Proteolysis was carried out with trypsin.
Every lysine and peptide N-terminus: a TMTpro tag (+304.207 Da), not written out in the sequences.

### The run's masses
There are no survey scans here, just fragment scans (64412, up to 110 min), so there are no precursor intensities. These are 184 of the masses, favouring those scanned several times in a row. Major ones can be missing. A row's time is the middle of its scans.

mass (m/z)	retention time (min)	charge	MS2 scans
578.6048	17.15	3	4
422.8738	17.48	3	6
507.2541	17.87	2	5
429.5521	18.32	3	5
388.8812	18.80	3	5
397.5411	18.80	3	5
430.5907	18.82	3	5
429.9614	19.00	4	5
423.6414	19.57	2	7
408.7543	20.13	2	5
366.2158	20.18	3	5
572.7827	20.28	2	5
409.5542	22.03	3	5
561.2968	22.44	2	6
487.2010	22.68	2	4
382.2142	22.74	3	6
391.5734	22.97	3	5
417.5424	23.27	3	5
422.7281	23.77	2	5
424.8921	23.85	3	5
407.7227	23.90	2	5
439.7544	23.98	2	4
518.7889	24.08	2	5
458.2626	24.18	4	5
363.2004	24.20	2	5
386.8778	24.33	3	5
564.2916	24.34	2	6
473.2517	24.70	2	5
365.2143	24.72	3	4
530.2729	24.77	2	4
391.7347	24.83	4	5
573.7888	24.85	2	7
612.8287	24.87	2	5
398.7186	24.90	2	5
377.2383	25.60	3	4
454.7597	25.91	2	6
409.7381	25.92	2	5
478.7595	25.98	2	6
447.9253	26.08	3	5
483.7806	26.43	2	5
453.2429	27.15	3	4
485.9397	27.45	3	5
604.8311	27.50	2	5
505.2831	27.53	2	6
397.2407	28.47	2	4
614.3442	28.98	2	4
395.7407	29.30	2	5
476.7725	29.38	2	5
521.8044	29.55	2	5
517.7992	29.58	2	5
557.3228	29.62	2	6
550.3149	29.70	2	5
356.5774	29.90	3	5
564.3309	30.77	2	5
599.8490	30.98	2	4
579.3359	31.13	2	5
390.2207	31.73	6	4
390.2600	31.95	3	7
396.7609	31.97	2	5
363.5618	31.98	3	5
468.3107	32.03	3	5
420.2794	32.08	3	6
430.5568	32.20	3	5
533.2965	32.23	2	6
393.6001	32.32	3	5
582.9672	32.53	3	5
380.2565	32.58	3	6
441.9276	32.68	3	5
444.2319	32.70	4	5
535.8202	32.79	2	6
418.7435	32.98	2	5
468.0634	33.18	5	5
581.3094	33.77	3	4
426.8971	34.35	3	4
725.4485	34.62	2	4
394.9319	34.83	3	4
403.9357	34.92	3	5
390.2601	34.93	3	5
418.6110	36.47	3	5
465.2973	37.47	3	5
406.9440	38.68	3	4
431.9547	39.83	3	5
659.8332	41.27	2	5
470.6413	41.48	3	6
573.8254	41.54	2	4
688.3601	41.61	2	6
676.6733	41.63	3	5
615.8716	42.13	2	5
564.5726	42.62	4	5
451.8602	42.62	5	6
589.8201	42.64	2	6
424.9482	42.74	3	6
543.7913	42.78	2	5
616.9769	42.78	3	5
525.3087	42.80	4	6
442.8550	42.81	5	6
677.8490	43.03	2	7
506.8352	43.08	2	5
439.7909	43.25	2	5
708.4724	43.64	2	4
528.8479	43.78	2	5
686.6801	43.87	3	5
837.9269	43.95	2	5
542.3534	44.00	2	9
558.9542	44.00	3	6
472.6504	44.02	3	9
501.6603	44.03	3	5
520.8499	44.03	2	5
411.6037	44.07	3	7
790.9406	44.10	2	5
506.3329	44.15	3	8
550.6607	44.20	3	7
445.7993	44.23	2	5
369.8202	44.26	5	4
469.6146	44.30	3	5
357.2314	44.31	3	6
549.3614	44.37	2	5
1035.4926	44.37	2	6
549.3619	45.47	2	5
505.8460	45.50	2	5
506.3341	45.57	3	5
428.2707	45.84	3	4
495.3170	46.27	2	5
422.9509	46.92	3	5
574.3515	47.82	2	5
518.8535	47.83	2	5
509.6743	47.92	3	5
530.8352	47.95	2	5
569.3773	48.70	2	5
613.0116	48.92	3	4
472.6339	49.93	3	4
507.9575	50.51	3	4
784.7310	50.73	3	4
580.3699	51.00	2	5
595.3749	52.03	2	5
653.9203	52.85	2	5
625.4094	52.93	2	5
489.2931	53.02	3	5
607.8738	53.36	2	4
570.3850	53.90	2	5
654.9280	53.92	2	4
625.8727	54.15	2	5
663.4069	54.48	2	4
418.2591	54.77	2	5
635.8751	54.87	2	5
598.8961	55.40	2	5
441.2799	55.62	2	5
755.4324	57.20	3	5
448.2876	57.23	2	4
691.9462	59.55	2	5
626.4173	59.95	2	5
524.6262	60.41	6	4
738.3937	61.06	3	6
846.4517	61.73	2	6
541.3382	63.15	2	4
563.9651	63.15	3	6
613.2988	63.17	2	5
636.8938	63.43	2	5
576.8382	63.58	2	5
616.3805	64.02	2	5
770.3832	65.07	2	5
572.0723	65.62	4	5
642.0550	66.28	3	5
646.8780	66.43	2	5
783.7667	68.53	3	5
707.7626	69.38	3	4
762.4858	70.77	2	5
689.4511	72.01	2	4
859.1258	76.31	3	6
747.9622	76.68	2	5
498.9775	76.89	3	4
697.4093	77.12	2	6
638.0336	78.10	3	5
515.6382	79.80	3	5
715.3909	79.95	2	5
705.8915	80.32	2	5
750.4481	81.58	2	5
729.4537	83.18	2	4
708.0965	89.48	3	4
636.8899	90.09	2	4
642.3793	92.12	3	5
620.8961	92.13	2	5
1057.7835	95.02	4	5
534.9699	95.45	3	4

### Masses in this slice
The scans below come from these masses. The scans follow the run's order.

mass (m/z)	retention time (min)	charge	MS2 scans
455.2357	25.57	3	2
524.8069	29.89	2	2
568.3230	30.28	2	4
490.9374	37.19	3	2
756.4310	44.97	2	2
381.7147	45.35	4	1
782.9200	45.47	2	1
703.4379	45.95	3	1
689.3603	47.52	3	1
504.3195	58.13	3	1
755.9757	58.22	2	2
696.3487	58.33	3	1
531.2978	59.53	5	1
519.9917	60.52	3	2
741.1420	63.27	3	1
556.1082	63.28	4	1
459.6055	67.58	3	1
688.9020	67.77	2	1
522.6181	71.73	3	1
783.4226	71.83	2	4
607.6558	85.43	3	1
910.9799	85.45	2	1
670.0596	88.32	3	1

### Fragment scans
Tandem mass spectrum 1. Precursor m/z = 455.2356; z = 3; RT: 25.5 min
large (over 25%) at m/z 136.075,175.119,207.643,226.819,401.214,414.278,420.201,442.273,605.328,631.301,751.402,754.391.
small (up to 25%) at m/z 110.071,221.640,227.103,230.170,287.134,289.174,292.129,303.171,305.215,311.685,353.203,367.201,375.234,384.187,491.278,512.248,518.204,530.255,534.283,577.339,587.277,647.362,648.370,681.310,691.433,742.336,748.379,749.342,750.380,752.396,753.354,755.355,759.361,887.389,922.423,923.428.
Peak assignments:
y1 175.119
y3 401.214
y4 530.255
y5 631.301
y6 759.361
y7 922.423
b1 442.273
b1^2+ 221.640
b2^2+ 303.171
b3^2+ 367.201
y2-17 287.134
y3-17 384.187
y4-18 512.248
y6-17 742.336
a1 414.278
a2 577.339
int EP 227.103
int YQ 292.129
imm. H 110.071
imm. Y 136.075
cleaved tag 305.215
Likeliest peptide: HYQTEPER, probability 99%

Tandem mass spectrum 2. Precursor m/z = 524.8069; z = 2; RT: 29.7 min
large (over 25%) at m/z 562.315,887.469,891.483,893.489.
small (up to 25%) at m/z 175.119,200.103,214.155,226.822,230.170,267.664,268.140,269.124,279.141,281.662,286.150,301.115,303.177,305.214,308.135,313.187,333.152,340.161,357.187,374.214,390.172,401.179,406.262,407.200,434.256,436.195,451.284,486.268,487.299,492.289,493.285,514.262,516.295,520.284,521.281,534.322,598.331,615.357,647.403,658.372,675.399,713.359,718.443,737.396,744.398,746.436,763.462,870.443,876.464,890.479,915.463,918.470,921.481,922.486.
Peak assignments: -
Likeliest peptide: no reliable match

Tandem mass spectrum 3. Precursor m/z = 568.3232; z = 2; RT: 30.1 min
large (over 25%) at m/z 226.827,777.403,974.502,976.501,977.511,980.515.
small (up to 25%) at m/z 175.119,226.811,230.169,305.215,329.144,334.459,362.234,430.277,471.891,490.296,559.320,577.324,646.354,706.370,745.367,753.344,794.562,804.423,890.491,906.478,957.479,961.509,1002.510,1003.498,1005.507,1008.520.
Peak assignments:
y1 175.119
y4 430.277
y5 559.320
y6 646.354
b1 362.234
b2 490.296
b3 577.324
b4 706.370
b5 777.403
b6 890.491
cleaved tag 305.215
Likeliest peptide: GQSEAIAR, probability 99%

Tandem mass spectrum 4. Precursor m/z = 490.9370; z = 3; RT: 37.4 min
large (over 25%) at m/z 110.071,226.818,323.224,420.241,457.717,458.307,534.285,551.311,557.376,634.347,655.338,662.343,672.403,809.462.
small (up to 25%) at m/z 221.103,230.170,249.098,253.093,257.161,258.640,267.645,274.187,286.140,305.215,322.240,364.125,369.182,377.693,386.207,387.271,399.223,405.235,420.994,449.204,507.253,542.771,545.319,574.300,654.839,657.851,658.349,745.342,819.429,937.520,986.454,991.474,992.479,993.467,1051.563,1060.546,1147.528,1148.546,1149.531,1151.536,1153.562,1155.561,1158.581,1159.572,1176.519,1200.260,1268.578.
Peak assignments:
y2 274.187
y3 387.271
y4 458.307
y5 557.376
y6 672.403
y7 809.462
y7^2+ 405.235
y8 937.520
y9 1051.563
b1 420.241
b2 534.285
b3 662.343
b5^2+ 457.717
b6^2+ 507.253
b7^2+ 542.771
y2-17 257.161
b5-17^2+ 449.204
a3 634.347
int HD 253.093
int DVA 286.140
int DVAI 399.223
imm. H 110.071
cleaved tag 305.215
Likeliest peptide: N(deam)NQHDVAIVR, probability 98%

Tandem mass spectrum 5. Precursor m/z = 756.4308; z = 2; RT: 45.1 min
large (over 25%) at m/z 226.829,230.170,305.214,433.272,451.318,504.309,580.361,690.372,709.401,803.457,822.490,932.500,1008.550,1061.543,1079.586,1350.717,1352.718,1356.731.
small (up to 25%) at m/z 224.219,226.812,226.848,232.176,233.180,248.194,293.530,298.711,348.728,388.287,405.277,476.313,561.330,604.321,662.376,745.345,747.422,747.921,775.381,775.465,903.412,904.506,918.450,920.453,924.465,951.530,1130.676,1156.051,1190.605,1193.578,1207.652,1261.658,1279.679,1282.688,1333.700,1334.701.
Peak assignments:
y1 451.318
y2 580.361
y3 709.401
y4 822.490
y5 951.530
y6 1008.550
y7 1079.586
b1 433.272
b2 504.309
b3 561.330
b4 690.372
b5 803.457
b6 932.500
b7 1061.543
a1 405.277
a2 476.313
a4 662.376
a5 775.465
a6 904.506
p-18^2+ 747.422
p-17^2+ 747.921
cleaved tag 305.214
Likeliest peptide: QAGELQ(deam)EK, probability 99%

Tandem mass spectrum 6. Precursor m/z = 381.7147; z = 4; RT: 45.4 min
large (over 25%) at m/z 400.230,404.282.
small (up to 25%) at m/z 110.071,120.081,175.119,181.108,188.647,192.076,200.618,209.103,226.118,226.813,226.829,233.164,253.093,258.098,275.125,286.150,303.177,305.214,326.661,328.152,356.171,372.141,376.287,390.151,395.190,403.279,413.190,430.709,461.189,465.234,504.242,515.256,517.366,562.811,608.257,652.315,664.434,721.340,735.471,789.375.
Peak assignments:
y1 175.119
y3 303.177
y4 400.230
y4^2+ 200.618
y5 515.256
y6 652.315
y6^2+ 326.661
y7 789.375
y7^2+ 395.190
y8^2+ 430.709
y9^2+ 504.242
b1 404.282
b2 517.366
b3 664.434
b4 735.471
b7^2+ 562.811
y3-17 286.150
a1 376.287
int AH-28 181.108
int AH 209.103
int PGA 226.118
int HD 253.093
int HH 275.125
int FAH 356.171
int HHD 390.151
int AHHD 461.189
imm. H 110.071
imm. F 120.081
cleaved tag 305.214
Likeliest peptide: VLFAHHDPGAR, probability 99%

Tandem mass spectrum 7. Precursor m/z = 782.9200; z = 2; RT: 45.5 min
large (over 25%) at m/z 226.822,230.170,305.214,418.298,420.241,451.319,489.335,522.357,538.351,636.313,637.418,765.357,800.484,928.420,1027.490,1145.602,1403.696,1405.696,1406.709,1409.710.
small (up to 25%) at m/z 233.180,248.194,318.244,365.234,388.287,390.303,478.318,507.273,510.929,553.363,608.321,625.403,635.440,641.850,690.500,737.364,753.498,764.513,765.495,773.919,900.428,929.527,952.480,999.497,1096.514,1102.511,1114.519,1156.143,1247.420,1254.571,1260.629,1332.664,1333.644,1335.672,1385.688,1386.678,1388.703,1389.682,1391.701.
Peak assignments:
y1 451.319
y2 538.351
y3 637.418
y4 800.484
y5 929.527
y7 1145.602
b1 420.241
b2 507.273
b3 636.313
b4 765.357
b5 928.420
b6 1027.490
b7 1114.519
b7-18 1096.514
a3 608.321
a4 737.364
a5 900.428
a6 999.497
p-18^2+ 773.919
cleaved tag 305.214
Likeliest peptide: DSQ(deam)EYVSK, probability 99%

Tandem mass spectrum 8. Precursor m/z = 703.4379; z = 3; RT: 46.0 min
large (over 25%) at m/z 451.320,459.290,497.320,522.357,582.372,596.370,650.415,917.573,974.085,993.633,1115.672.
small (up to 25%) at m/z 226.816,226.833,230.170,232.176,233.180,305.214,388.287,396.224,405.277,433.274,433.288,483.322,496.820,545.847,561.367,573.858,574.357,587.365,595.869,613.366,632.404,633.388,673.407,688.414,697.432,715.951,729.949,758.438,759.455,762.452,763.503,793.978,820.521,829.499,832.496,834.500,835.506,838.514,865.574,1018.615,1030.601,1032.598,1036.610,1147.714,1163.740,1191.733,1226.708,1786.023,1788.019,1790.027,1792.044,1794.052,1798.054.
Peak assignments:
y1 451.320
y2 522.357
y3 650.415
y4 763.503
y5 820.521
y6 917.573
y6^2+ 459.290
y7 1018.615
y8 1115.672
y10^2+ 838.514
b1 433.274
b2 865.574
b2^2+ 433.288
b3 993.633
b3^2+ 497.320
b4^2+ 545.847
b5 1191.733
b5^2+ 596.370
b7^2+ 673.407
b8^2+ 729.949
b9^2+ 793.978
b10^2+ 829.499
y3-18 632.404
y3-17 633.388
y9-17 1226.708
y9-18^2+ 613.366
b5-18^2+ 587.365
a1 405.277
a5 1163.740
p-18^3+ 697.432
int PGIQ 396.224
int KQ 561.367
cleaved tag 305.214
Likeliest peptide: QKQPTPGIQAK, probability 99%

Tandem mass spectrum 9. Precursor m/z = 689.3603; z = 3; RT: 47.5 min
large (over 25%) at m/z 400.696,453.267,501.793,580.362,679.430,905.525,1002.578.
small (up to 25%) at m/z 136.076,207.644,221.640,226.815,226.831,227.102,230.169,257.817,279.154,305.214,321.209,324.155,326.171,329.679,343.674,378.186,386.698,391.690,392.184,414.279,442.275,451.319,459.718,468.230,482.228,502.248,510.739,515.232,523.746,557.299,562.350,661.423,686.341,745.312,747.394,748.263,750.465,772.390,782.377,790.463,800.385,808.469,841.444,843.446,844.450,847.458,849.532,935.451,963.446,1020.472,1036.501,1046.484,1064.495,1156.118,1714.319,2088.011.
Peak assignments:
y1 451.319
y2 580.362
y3 679.430
y4 808.469
y5 905.525
y5^2+ 453.267
y6 1002.578
y6^2+ 501.793
b1 442.275
b1^2+ 221.640
b2 557.299
b2^2+ 279.154
b3 686.341
b3^2+ 343.674
b4 800.385
b4^2+ 400.696
b5 963.446
b5^2+ 482.228
b6 1064.495
y2-18 562.350
y3-18 661.423
y4-18 790.463
b4-18 782.377
b4-18^2+ 391.690
b4-17^2+ 392.184
b6-18 1046.484
b6-18^2+ 523.746
a1 414.279
a4 772.390
a5 935.451
a6 1036.501
int PE 227.102
int PPE 324.155
int PEV 326.171
imm. Y 136.076
cleaved tag 305.214
Likeliest peptide: HDENYTPPEVEK, probability 99%

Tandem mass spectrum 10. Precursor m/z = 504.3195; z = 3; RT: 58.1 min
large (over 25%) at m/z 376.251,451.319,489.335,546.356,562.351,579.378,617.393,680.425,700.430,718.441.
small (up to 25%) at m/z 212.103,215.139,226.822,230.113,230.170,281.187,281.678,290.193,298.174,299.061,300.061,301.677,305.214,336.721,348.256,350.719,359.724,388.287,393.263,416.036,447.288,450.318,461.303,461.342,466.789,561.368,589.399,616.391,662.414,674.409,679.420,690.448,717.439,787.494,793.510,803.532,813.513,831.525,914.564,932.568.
Peak assignments:
y1 451.319
y2 579.378
y2^2+ 290.193
y3 680.425
y4 793.510
b1 376.251
b2 489.335
b3 546.356
b4 617.393
b5 718.441
b6 831.525
b7 932.568
y2-18 561.368
y2-17 562.351
y2-17^2+ 281.678
y3-18 662.414
b5-18 700.430
b6-18 813.513
b7-18 914.564
a1 348.256
a2 461.342
a4 589.399
a5 690.448
a6 803.532
int TQ-18 212.103
int TI 215.139
int TQ 230.113
cleaved tag 305.214
Likeliest peptide: ALGATITQK, probability 99%

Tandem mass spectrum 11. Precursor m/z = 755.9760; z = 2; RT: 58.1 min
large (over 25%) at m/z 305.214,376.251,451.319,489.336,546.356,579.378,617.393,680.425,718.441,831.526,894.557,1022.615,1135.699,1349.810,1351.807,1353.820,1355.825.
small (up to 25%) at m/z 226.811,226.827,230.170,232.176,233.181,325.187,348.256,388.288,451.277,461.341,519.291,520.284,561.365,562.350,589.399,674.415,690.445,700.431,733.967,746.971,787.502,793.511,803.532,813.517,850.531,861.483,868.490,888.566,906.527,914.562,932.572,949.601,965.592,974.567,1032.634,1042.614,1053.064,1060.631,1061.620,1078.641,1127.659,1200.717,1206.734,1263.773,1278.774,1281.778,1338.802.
The same neutral mass as scan 10, at another charge and at about the same time. Recurring here: scan 10's b4, b5, b6, b7, y1, y2, y3 and y4.
Peak assignments:
y1 451.319
y2 579.378
y3 680.425
y4 793.511
y5 894.557
y6 965.592
y7 1022.615
y8 1135.699
b1 376.251
b2 489.336
b3 546.356
b4 617.393
b5 718.441
b6 831.526
b7 932.572
b8 1060.631
y2-18 561.365
y2-17 562.350
b5-18 700.431
b6-18 813.517
b7-18 914.562
b8-18 1042.614
a1 348.256
a2 461.341
a4 589.399
a5 690.445
a6 803.532
a8 1032.634
p-18^2+ 746.971
cleaved tag 305.214
Likeliest peptide: ALGATITQK, probability 99%

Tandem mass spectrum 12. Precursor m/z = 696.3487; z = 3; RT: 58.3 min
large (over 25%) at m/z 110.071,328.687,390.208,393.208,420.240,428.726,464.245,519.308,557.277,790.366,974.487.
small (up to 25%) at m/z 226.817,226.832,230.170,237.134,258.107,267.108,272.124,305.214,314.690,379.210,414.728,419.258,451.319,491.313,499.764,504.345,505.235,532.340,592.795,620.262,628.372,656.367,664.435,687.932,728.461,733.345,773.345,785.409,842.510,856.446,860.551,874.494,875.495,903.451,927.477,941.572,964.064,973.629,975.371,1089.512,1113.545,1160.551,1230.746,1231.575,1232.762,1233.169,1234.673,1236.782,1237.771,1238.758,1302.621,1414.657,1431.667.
Peak assignments:
y3 390.208
y4 505.235
y5 620.262
y6 733.345
y7 790.366
y8 903.451
y9 974.487
y10 1089.512
y11 1160.551
y13 1302.621
y14 1431.667
b1 420.240
b2 519.308
b3 656.367
b3^2+ 328.687
b4 785.409
b4^2+ 393.208
b5 856.446
b5^2+ 428.726
b6 927.477
b6^2+ 464.245
b7^2+ 499.764
b8 1113.545
b8^2+ 557.277
b9^2+ 592.795
y7-17 773.345
a2 491.313
a3 628.372
int VH 237.134
int AAD 258.107
int HE 267.108
int EAA 272.124
imm. H 110.071
cleaved tag 305.214
Likeliest peptide: DVHEAAADALGLDDSQR, probability 99%
Probable second peptide in the scan: NIPVNVK (2+, m/z 696.45): y1 451.319, b2 532.340, b4 728.461, y5 860.551, b6 941.572, y6 973.629

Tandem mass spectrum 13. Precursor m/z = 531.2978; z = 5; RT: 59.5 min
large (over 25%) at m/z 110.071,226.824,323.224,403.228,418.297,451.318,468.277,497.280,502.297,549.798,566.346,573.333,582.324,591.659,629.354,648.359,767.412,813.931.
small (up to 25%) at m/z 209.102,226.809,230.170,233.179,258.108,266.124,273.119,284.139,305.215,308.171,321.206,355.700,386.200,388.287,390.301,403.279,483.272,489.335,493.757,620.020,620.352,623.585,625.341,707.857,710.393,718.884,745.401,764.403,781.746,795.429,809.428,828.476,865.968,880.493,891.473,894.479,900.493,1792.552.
Peak assignments: -
Likeliest peptide: no peptide assigned

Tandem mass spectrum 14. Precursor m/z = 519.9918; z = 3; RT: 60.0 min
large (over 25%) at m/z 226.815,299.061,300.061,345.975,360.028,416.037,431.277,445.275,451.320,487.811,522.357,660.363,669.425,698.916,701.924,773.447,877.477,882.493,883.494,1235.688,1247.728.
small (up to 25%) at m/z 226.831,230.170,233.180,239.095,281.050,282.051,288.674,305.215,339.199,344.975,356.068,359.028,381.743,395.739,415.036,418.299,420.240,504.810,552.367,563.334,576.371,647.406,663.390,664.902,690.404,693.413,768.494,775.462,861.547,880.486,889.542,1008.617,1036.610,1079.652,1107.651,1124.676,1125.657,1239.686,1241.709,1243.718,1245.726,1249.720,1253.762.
Peak assignments:
y1 451.320
y2 522.357
y3 669.425
y4 768.494
b2^2+ 288.674
b3^2+ 339.199
b4^2+ 395.739
b5 889.542
b5^2+ 445.275
b6 1036.610
b7 1107.651
y7-18 1079.652
b3-17 660.363
b4-17 773.447
a5 861.547
a6 1008.617
cleaved tag 305.215
Likeliest peptide: RDTLVFAK, probability 90%

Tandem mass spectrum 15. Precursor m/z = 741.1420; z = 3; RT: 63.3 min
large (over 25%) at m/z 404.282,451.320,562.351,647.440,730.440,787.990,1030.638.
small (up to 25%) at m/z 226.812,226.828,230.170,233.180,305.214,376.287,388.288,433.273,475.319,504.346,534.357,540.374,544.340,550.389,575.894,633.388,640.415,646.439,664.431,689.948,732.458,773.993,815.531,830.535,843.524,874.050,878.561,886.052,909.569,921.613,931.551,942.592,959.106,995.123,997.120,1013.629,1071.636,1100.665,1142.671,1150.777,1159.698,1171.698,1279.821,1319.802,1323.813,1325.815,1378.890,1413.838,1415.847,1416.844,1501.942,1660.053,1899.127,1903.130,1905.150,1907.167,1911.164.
Peak assignments:
y1 451.320
y2 550.389
y3 647.440
y4^2+ 540.374
y5 1150.777
y5^2+ 575.894
y6 1279.821
y6^2+ 640.415
y7 1378.890
y7^2+ 689.948
y10 1660.053
y10^2+ 830.535
y11^2+ 874.050
y12^2+ 909.569
b1 404.282
b2 475.319
b3 562.351
b5 730.440
b6 843.524
b7 942.592
b8 1071.636
b9 1142.671
b10^2+ 787.990
b12^2+ 886.052
b3-18 544.340
a1 376.287
a3 534.357
a6 815.531
int AK 504.346
int EAK 633.388
int VEAK 732.458
cleaved tag 305.214
Likeliest peptide: VASPAIVEAKPVK, probability 99%

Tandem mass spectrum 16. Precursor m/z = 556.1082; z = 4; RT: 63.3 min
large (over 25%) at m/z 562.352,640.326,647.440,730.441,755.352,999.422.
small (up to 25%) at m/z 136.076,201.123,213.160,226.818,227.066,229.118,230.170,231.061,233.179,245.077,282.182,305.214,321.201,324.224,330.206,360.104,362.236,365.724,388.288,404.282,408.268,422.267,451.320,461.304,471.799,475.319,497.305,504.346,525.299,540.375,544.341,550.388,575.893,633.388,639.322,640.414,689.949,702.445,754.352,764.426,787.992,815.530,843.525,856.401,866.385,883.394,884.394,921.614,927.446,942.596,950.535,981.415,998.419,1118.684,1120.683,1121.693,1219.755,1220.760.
The same neutral mass as scan 15, at another charge and at about the same time. The peaks in common include that scan's b10^2+, y1, y2, y3, y4^2+, y5^2+, y6^2+ and y7^2+.
Peak assignments:
y1 451.320
y2 550.388
y3 647.440
y3^2+ 324.224
y4^2+ 540.375
y5^2+ 575.893
y6^2+ 640.414
y7^2+ 689.949
b1 404.282
b2 475.319
b3 562.352
b5 730.441
b6 843.525
b7 942.596
b10^2+ 787.992
b3-18 544.341
a5 702.445
a6 815.530
int PAI 282.182
int EAK 633.388
cleaved tag 305.214
Likeliest peptide: VASPAIVEAKPVK, probability 99%

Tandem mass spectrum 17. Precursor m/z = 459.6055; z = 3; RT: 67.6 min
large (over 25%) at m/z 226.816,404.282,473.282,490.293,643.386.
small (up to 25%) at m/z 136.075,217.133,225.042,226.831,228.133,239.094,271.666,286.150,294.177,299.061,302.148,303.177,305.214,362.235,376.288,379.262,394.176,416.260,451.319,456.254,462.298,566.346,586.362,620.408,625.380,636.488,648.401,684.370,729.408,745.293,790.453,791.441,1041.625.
Peak assignments:
y3 303.177
y4 416.260
y5 473.282
y6 586.362
y7 643.386
y8 790.453
b1 362.235
b2 490.293
b5 791.441
y3-17 286.150
y5-17 456.254
a2 462.298
int GLG 228.133
int PFG 302.148
cleaved tag 305.214
Likeliest peptide: GQPFGLGLGAR, probability 99%

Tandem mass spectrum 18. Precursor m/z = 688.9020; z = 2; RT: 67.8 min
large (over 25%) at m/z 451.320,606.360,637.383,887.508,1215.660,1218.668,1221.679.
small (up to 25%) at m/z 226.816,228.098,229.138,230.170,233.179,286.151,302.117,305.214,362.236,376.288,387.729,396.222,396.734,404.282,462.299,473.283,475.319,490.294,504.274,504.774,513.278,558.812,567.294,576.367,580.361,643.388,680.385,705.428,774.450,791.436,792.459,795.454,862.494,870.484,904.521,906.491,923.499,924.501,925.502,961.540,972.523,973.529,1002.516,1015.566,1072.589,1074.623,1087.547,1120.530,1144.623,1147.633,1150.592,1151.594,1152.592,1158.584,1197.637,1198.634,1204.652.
Same neutral mass as scan 17, at another charge and at about the same time. The peaks in common include that scan's b1, b2, b5, y5 and y7.
Peak assignments:
y5 473.283
y7 643.388
y9 887.508
y10 1015.566
b1 362.236
b2 490.294
b5 791.436
b6 904.521
b7 961.540
b8 1074.623
y3-17 286.151
y9-17 870.484
a2 462.299
p-17^2+ 680.385
cleaved tag 305.214
Likeliest peptide: GQPFGLGLGAR, probability 99%
Probable second peptide in the scan: VAMVSMTGSVSAGEK (3+, m/z 688.04): y1 451.320, b2 475.319, y2 580.361, b3 606.360, y3 637.383, b4 705.428, b5 792.459, y5 795.454, b6 923.499

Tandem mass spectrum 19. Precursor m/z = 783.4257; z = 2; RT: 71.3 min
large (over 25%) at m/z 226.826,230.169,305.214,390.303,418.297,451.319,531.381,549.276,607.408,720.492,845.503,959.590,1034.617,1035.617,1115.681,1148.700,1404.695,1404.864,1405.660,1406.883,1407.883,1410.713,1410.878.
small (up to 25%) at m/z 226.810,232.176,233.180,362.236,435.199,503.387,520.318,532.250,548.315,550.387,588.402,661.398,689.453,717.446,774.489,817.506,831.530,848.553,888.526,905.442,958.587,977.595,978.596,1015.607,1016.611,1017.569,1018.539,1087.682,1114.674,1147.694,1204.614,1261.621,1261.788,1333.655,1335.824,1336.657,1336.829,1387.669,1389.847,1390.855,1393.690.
Peak assignments:
y4 549.276
y7 905.442
y8 1018.539
y9 1204.614
b1 362.236
b2 548.315
b3 661.398
b4 774.489
b5 888.526
b6 1017.569
y3-17 435.199
y4-17 532.250
a2 520.318
cleaved tag 305.214
Likeliest peptide: GWLLNEPNYR, probability 90%
Probable second peptide in the scan: IIGEQLGVK (2+, m/z 783.00): y1 451.319, b2 531.381, y2 550.387, b3 588.402, y3 607.408, b4 717.446, y4 720.492, b5 845.503, y5 848.553, b6 958.587, y6 977.595, b7 1015.607, y7 1034.617, b8 1114.674, y8 1147.694

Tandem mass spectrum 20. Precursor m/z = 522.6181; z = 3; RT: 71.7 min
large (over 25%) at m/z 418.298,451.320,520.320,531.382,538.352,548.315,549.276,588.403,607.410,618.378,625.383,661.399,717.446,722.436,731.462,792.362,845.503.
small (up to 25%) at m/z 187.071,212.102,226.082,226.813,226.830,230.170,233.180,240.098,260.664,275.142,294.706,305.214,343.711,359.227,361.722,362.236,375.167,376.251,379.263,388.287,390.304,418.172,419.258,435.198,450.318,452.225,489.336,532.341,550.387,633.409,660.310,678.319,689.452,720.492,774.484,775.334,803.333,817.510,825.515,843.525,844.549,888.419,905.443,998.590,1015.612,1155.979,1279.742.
The same neutral mass as scan 19, at another charge and at about the same time. Recurring here: that scan's b1, b2, b3, b4, y4 and y7.
Peak assignments:
y3 452.225
y4 549.276
y4^2+ 275.142
y5 678.319
y6 792.362
y7 905.443
b1 362.236
b2 548.315
b3 661.399
b4 774.484
y3-17 435.198
y5-18 660.310
y6-17 775.334
y7-17 888.419
a2 520.320
a3 633.409
int PNY 375.167
cleaved tag 305.214
Likeliest peptide: GWLLNEPNYR, probability 99%
Probable second peptide in the scan: IIGEQLGVK (3+, m/z 522.34): y1 451.320, b2 531.382, y2 550.387, b3 588.403, y3 607.410, b4 717.446, y4 720.492, b5 845.503, b7 1015.612

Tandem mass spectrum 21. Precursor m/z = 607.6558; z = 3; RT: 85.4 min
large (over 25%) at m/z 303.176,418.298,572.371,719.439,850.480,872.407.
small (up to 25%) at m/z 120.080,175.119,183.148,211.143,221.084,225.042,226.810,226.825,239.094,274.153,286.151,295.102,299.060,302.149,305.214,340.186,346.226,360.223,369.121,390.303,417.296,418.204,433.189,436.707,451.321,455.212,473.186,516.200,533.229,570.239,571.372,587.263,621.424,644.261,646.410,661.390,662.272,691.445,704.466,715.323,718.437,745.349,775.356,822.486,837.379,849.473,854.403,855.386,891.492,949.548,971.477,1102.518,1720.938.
Peak assignments:
y1 175.119
y2 303.176
y3 418.204
y4 533.229
y5 662.272
y6 775.356
y7 872.407
y7^2+ 436.707
y8 971.477
y9 1102.518
b1 418.298
b3 572.371
b4 719.439
b5 850.480
b6 949.548
y2-17 286.151
y4-17 516.200
y5-18 644.261
y7-18 854.403
y7-17 855.386
a1 390.303
a4 691.445
a5 822.486
int PL-28 183.148
int PL 211.143
int PGF 302.149
int PLE 340.186
int PGFM 433.189
int PLED 455.212
int LEDD 473.186
int PLEDD 570.239
imm. F 120.080
cleaved tag 305.214
Likeliest peptide: IPGFMVPLEDDQR, probability 99%

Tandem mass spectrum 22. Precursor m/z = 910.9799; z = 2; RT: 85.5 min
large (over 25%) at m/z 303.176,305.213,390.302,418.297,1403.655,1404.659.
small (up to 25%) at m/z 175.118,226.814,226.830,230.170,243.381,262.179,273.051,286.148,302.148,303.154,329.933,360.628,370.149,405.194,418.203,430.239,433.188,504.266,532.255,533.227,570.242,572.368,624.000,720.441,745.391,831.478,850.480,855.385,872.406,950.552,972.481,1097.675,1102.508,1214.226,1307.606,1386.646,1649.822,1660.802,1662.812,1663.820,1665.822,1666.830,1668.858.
The same neutral mass as scan 21, at another charge and at about the same time. Recurring here: that scan's b3, b5, y1, y2, y3, y4, y7 and y9.
Peak assignments:
y1 175.118
y2 303.176
y3 418.203
y4 533.227
y7 872.406
y9 1102.508
y12 1403.655
b1 418.297
b3 572.368
b5 850.480
y2-17 286.148
y7-17 855.385
a1 390.302
int PGF 302.148
int PGFM 433.188
int PGFMV 532.255
int PLEDD 570.242
cleaved tag 305.213
Likeliest peptide: IPGFMVPLEDDQR, probability 99%

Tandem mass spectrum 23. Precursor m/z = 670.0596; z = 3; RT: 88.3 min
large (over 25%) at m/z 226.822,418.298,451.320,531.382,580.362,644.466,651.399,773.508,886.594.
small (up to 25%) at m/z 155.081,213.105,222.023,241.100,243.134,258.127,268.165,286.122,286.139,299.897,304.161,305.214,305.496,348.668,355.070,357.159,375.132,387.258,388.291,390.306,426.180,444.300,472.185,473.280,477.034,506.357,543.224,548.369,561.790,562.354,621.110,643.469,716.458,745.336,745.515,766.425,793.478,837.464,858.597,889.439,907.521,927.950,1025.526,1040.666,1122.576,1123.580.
Peak assignments:
y1 451.320
y2 580.362
y3 651.399
y4 766.425
y5 837.464
y7 1025.526
y8 1122.576
y8^2+ 561.790
b1 418.298
b2 531.382
b3 644.466
b4 773.508
b5 886.594
b7 1040.666
y2-18 562.354
a1 390.306
a4 745.515
a5 858.597
int PG 155.081
int IQ(deam) 243.134
int LPG 268.165
int PGM 286.122
int PGMA 357.159
int GMAD 375.132
int PGMAD 472.185
int PGMADA 543.224
cleaved tag 305.214
y8 iso1 1123.580
Likeliest peptide: ILIQ(deam)LPGMADAEK, probability 99%

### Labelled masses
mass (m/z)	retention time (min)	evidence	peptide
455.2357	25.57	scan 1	HYQTEPER
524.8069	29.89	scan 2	no label
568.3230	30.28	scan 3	GQSEAIAR
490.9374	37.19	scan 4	N(deam)NQHDVAIVR
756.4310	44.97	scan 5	QAGELQ(deam)EK
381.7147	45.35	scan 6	VLFAHHDPGAR
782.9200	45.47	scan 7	DSQ(deam)EYVSK
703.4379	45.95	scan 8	QKQPTPGIQAK
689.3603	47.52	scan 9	HDENYTPPEVEK
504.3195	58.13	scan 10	ALGATITQK
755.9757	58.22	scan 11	ALGATITQK
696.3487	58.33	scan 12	DVHEAAADALGLDDSQR
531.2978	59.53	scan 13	no label
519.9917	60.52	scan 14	RDTLVFAK
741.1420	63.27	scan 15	VASPAIVEAKPVK
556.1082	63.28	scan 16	VASPAIVEAKPVK
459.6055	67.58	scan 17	GQPFGLGLGAR
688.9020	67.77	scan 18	GQPFGLGLGAR
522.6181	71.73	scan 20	GWLLNEPNYR
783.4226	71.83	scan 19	GWLLNEPNYR
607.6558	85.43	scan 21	IPGFMVPLEDDQR
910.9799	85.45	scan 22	IPGFMVPLEDDQR
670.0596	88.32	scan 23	ILIQ(deam)LPGMADAEK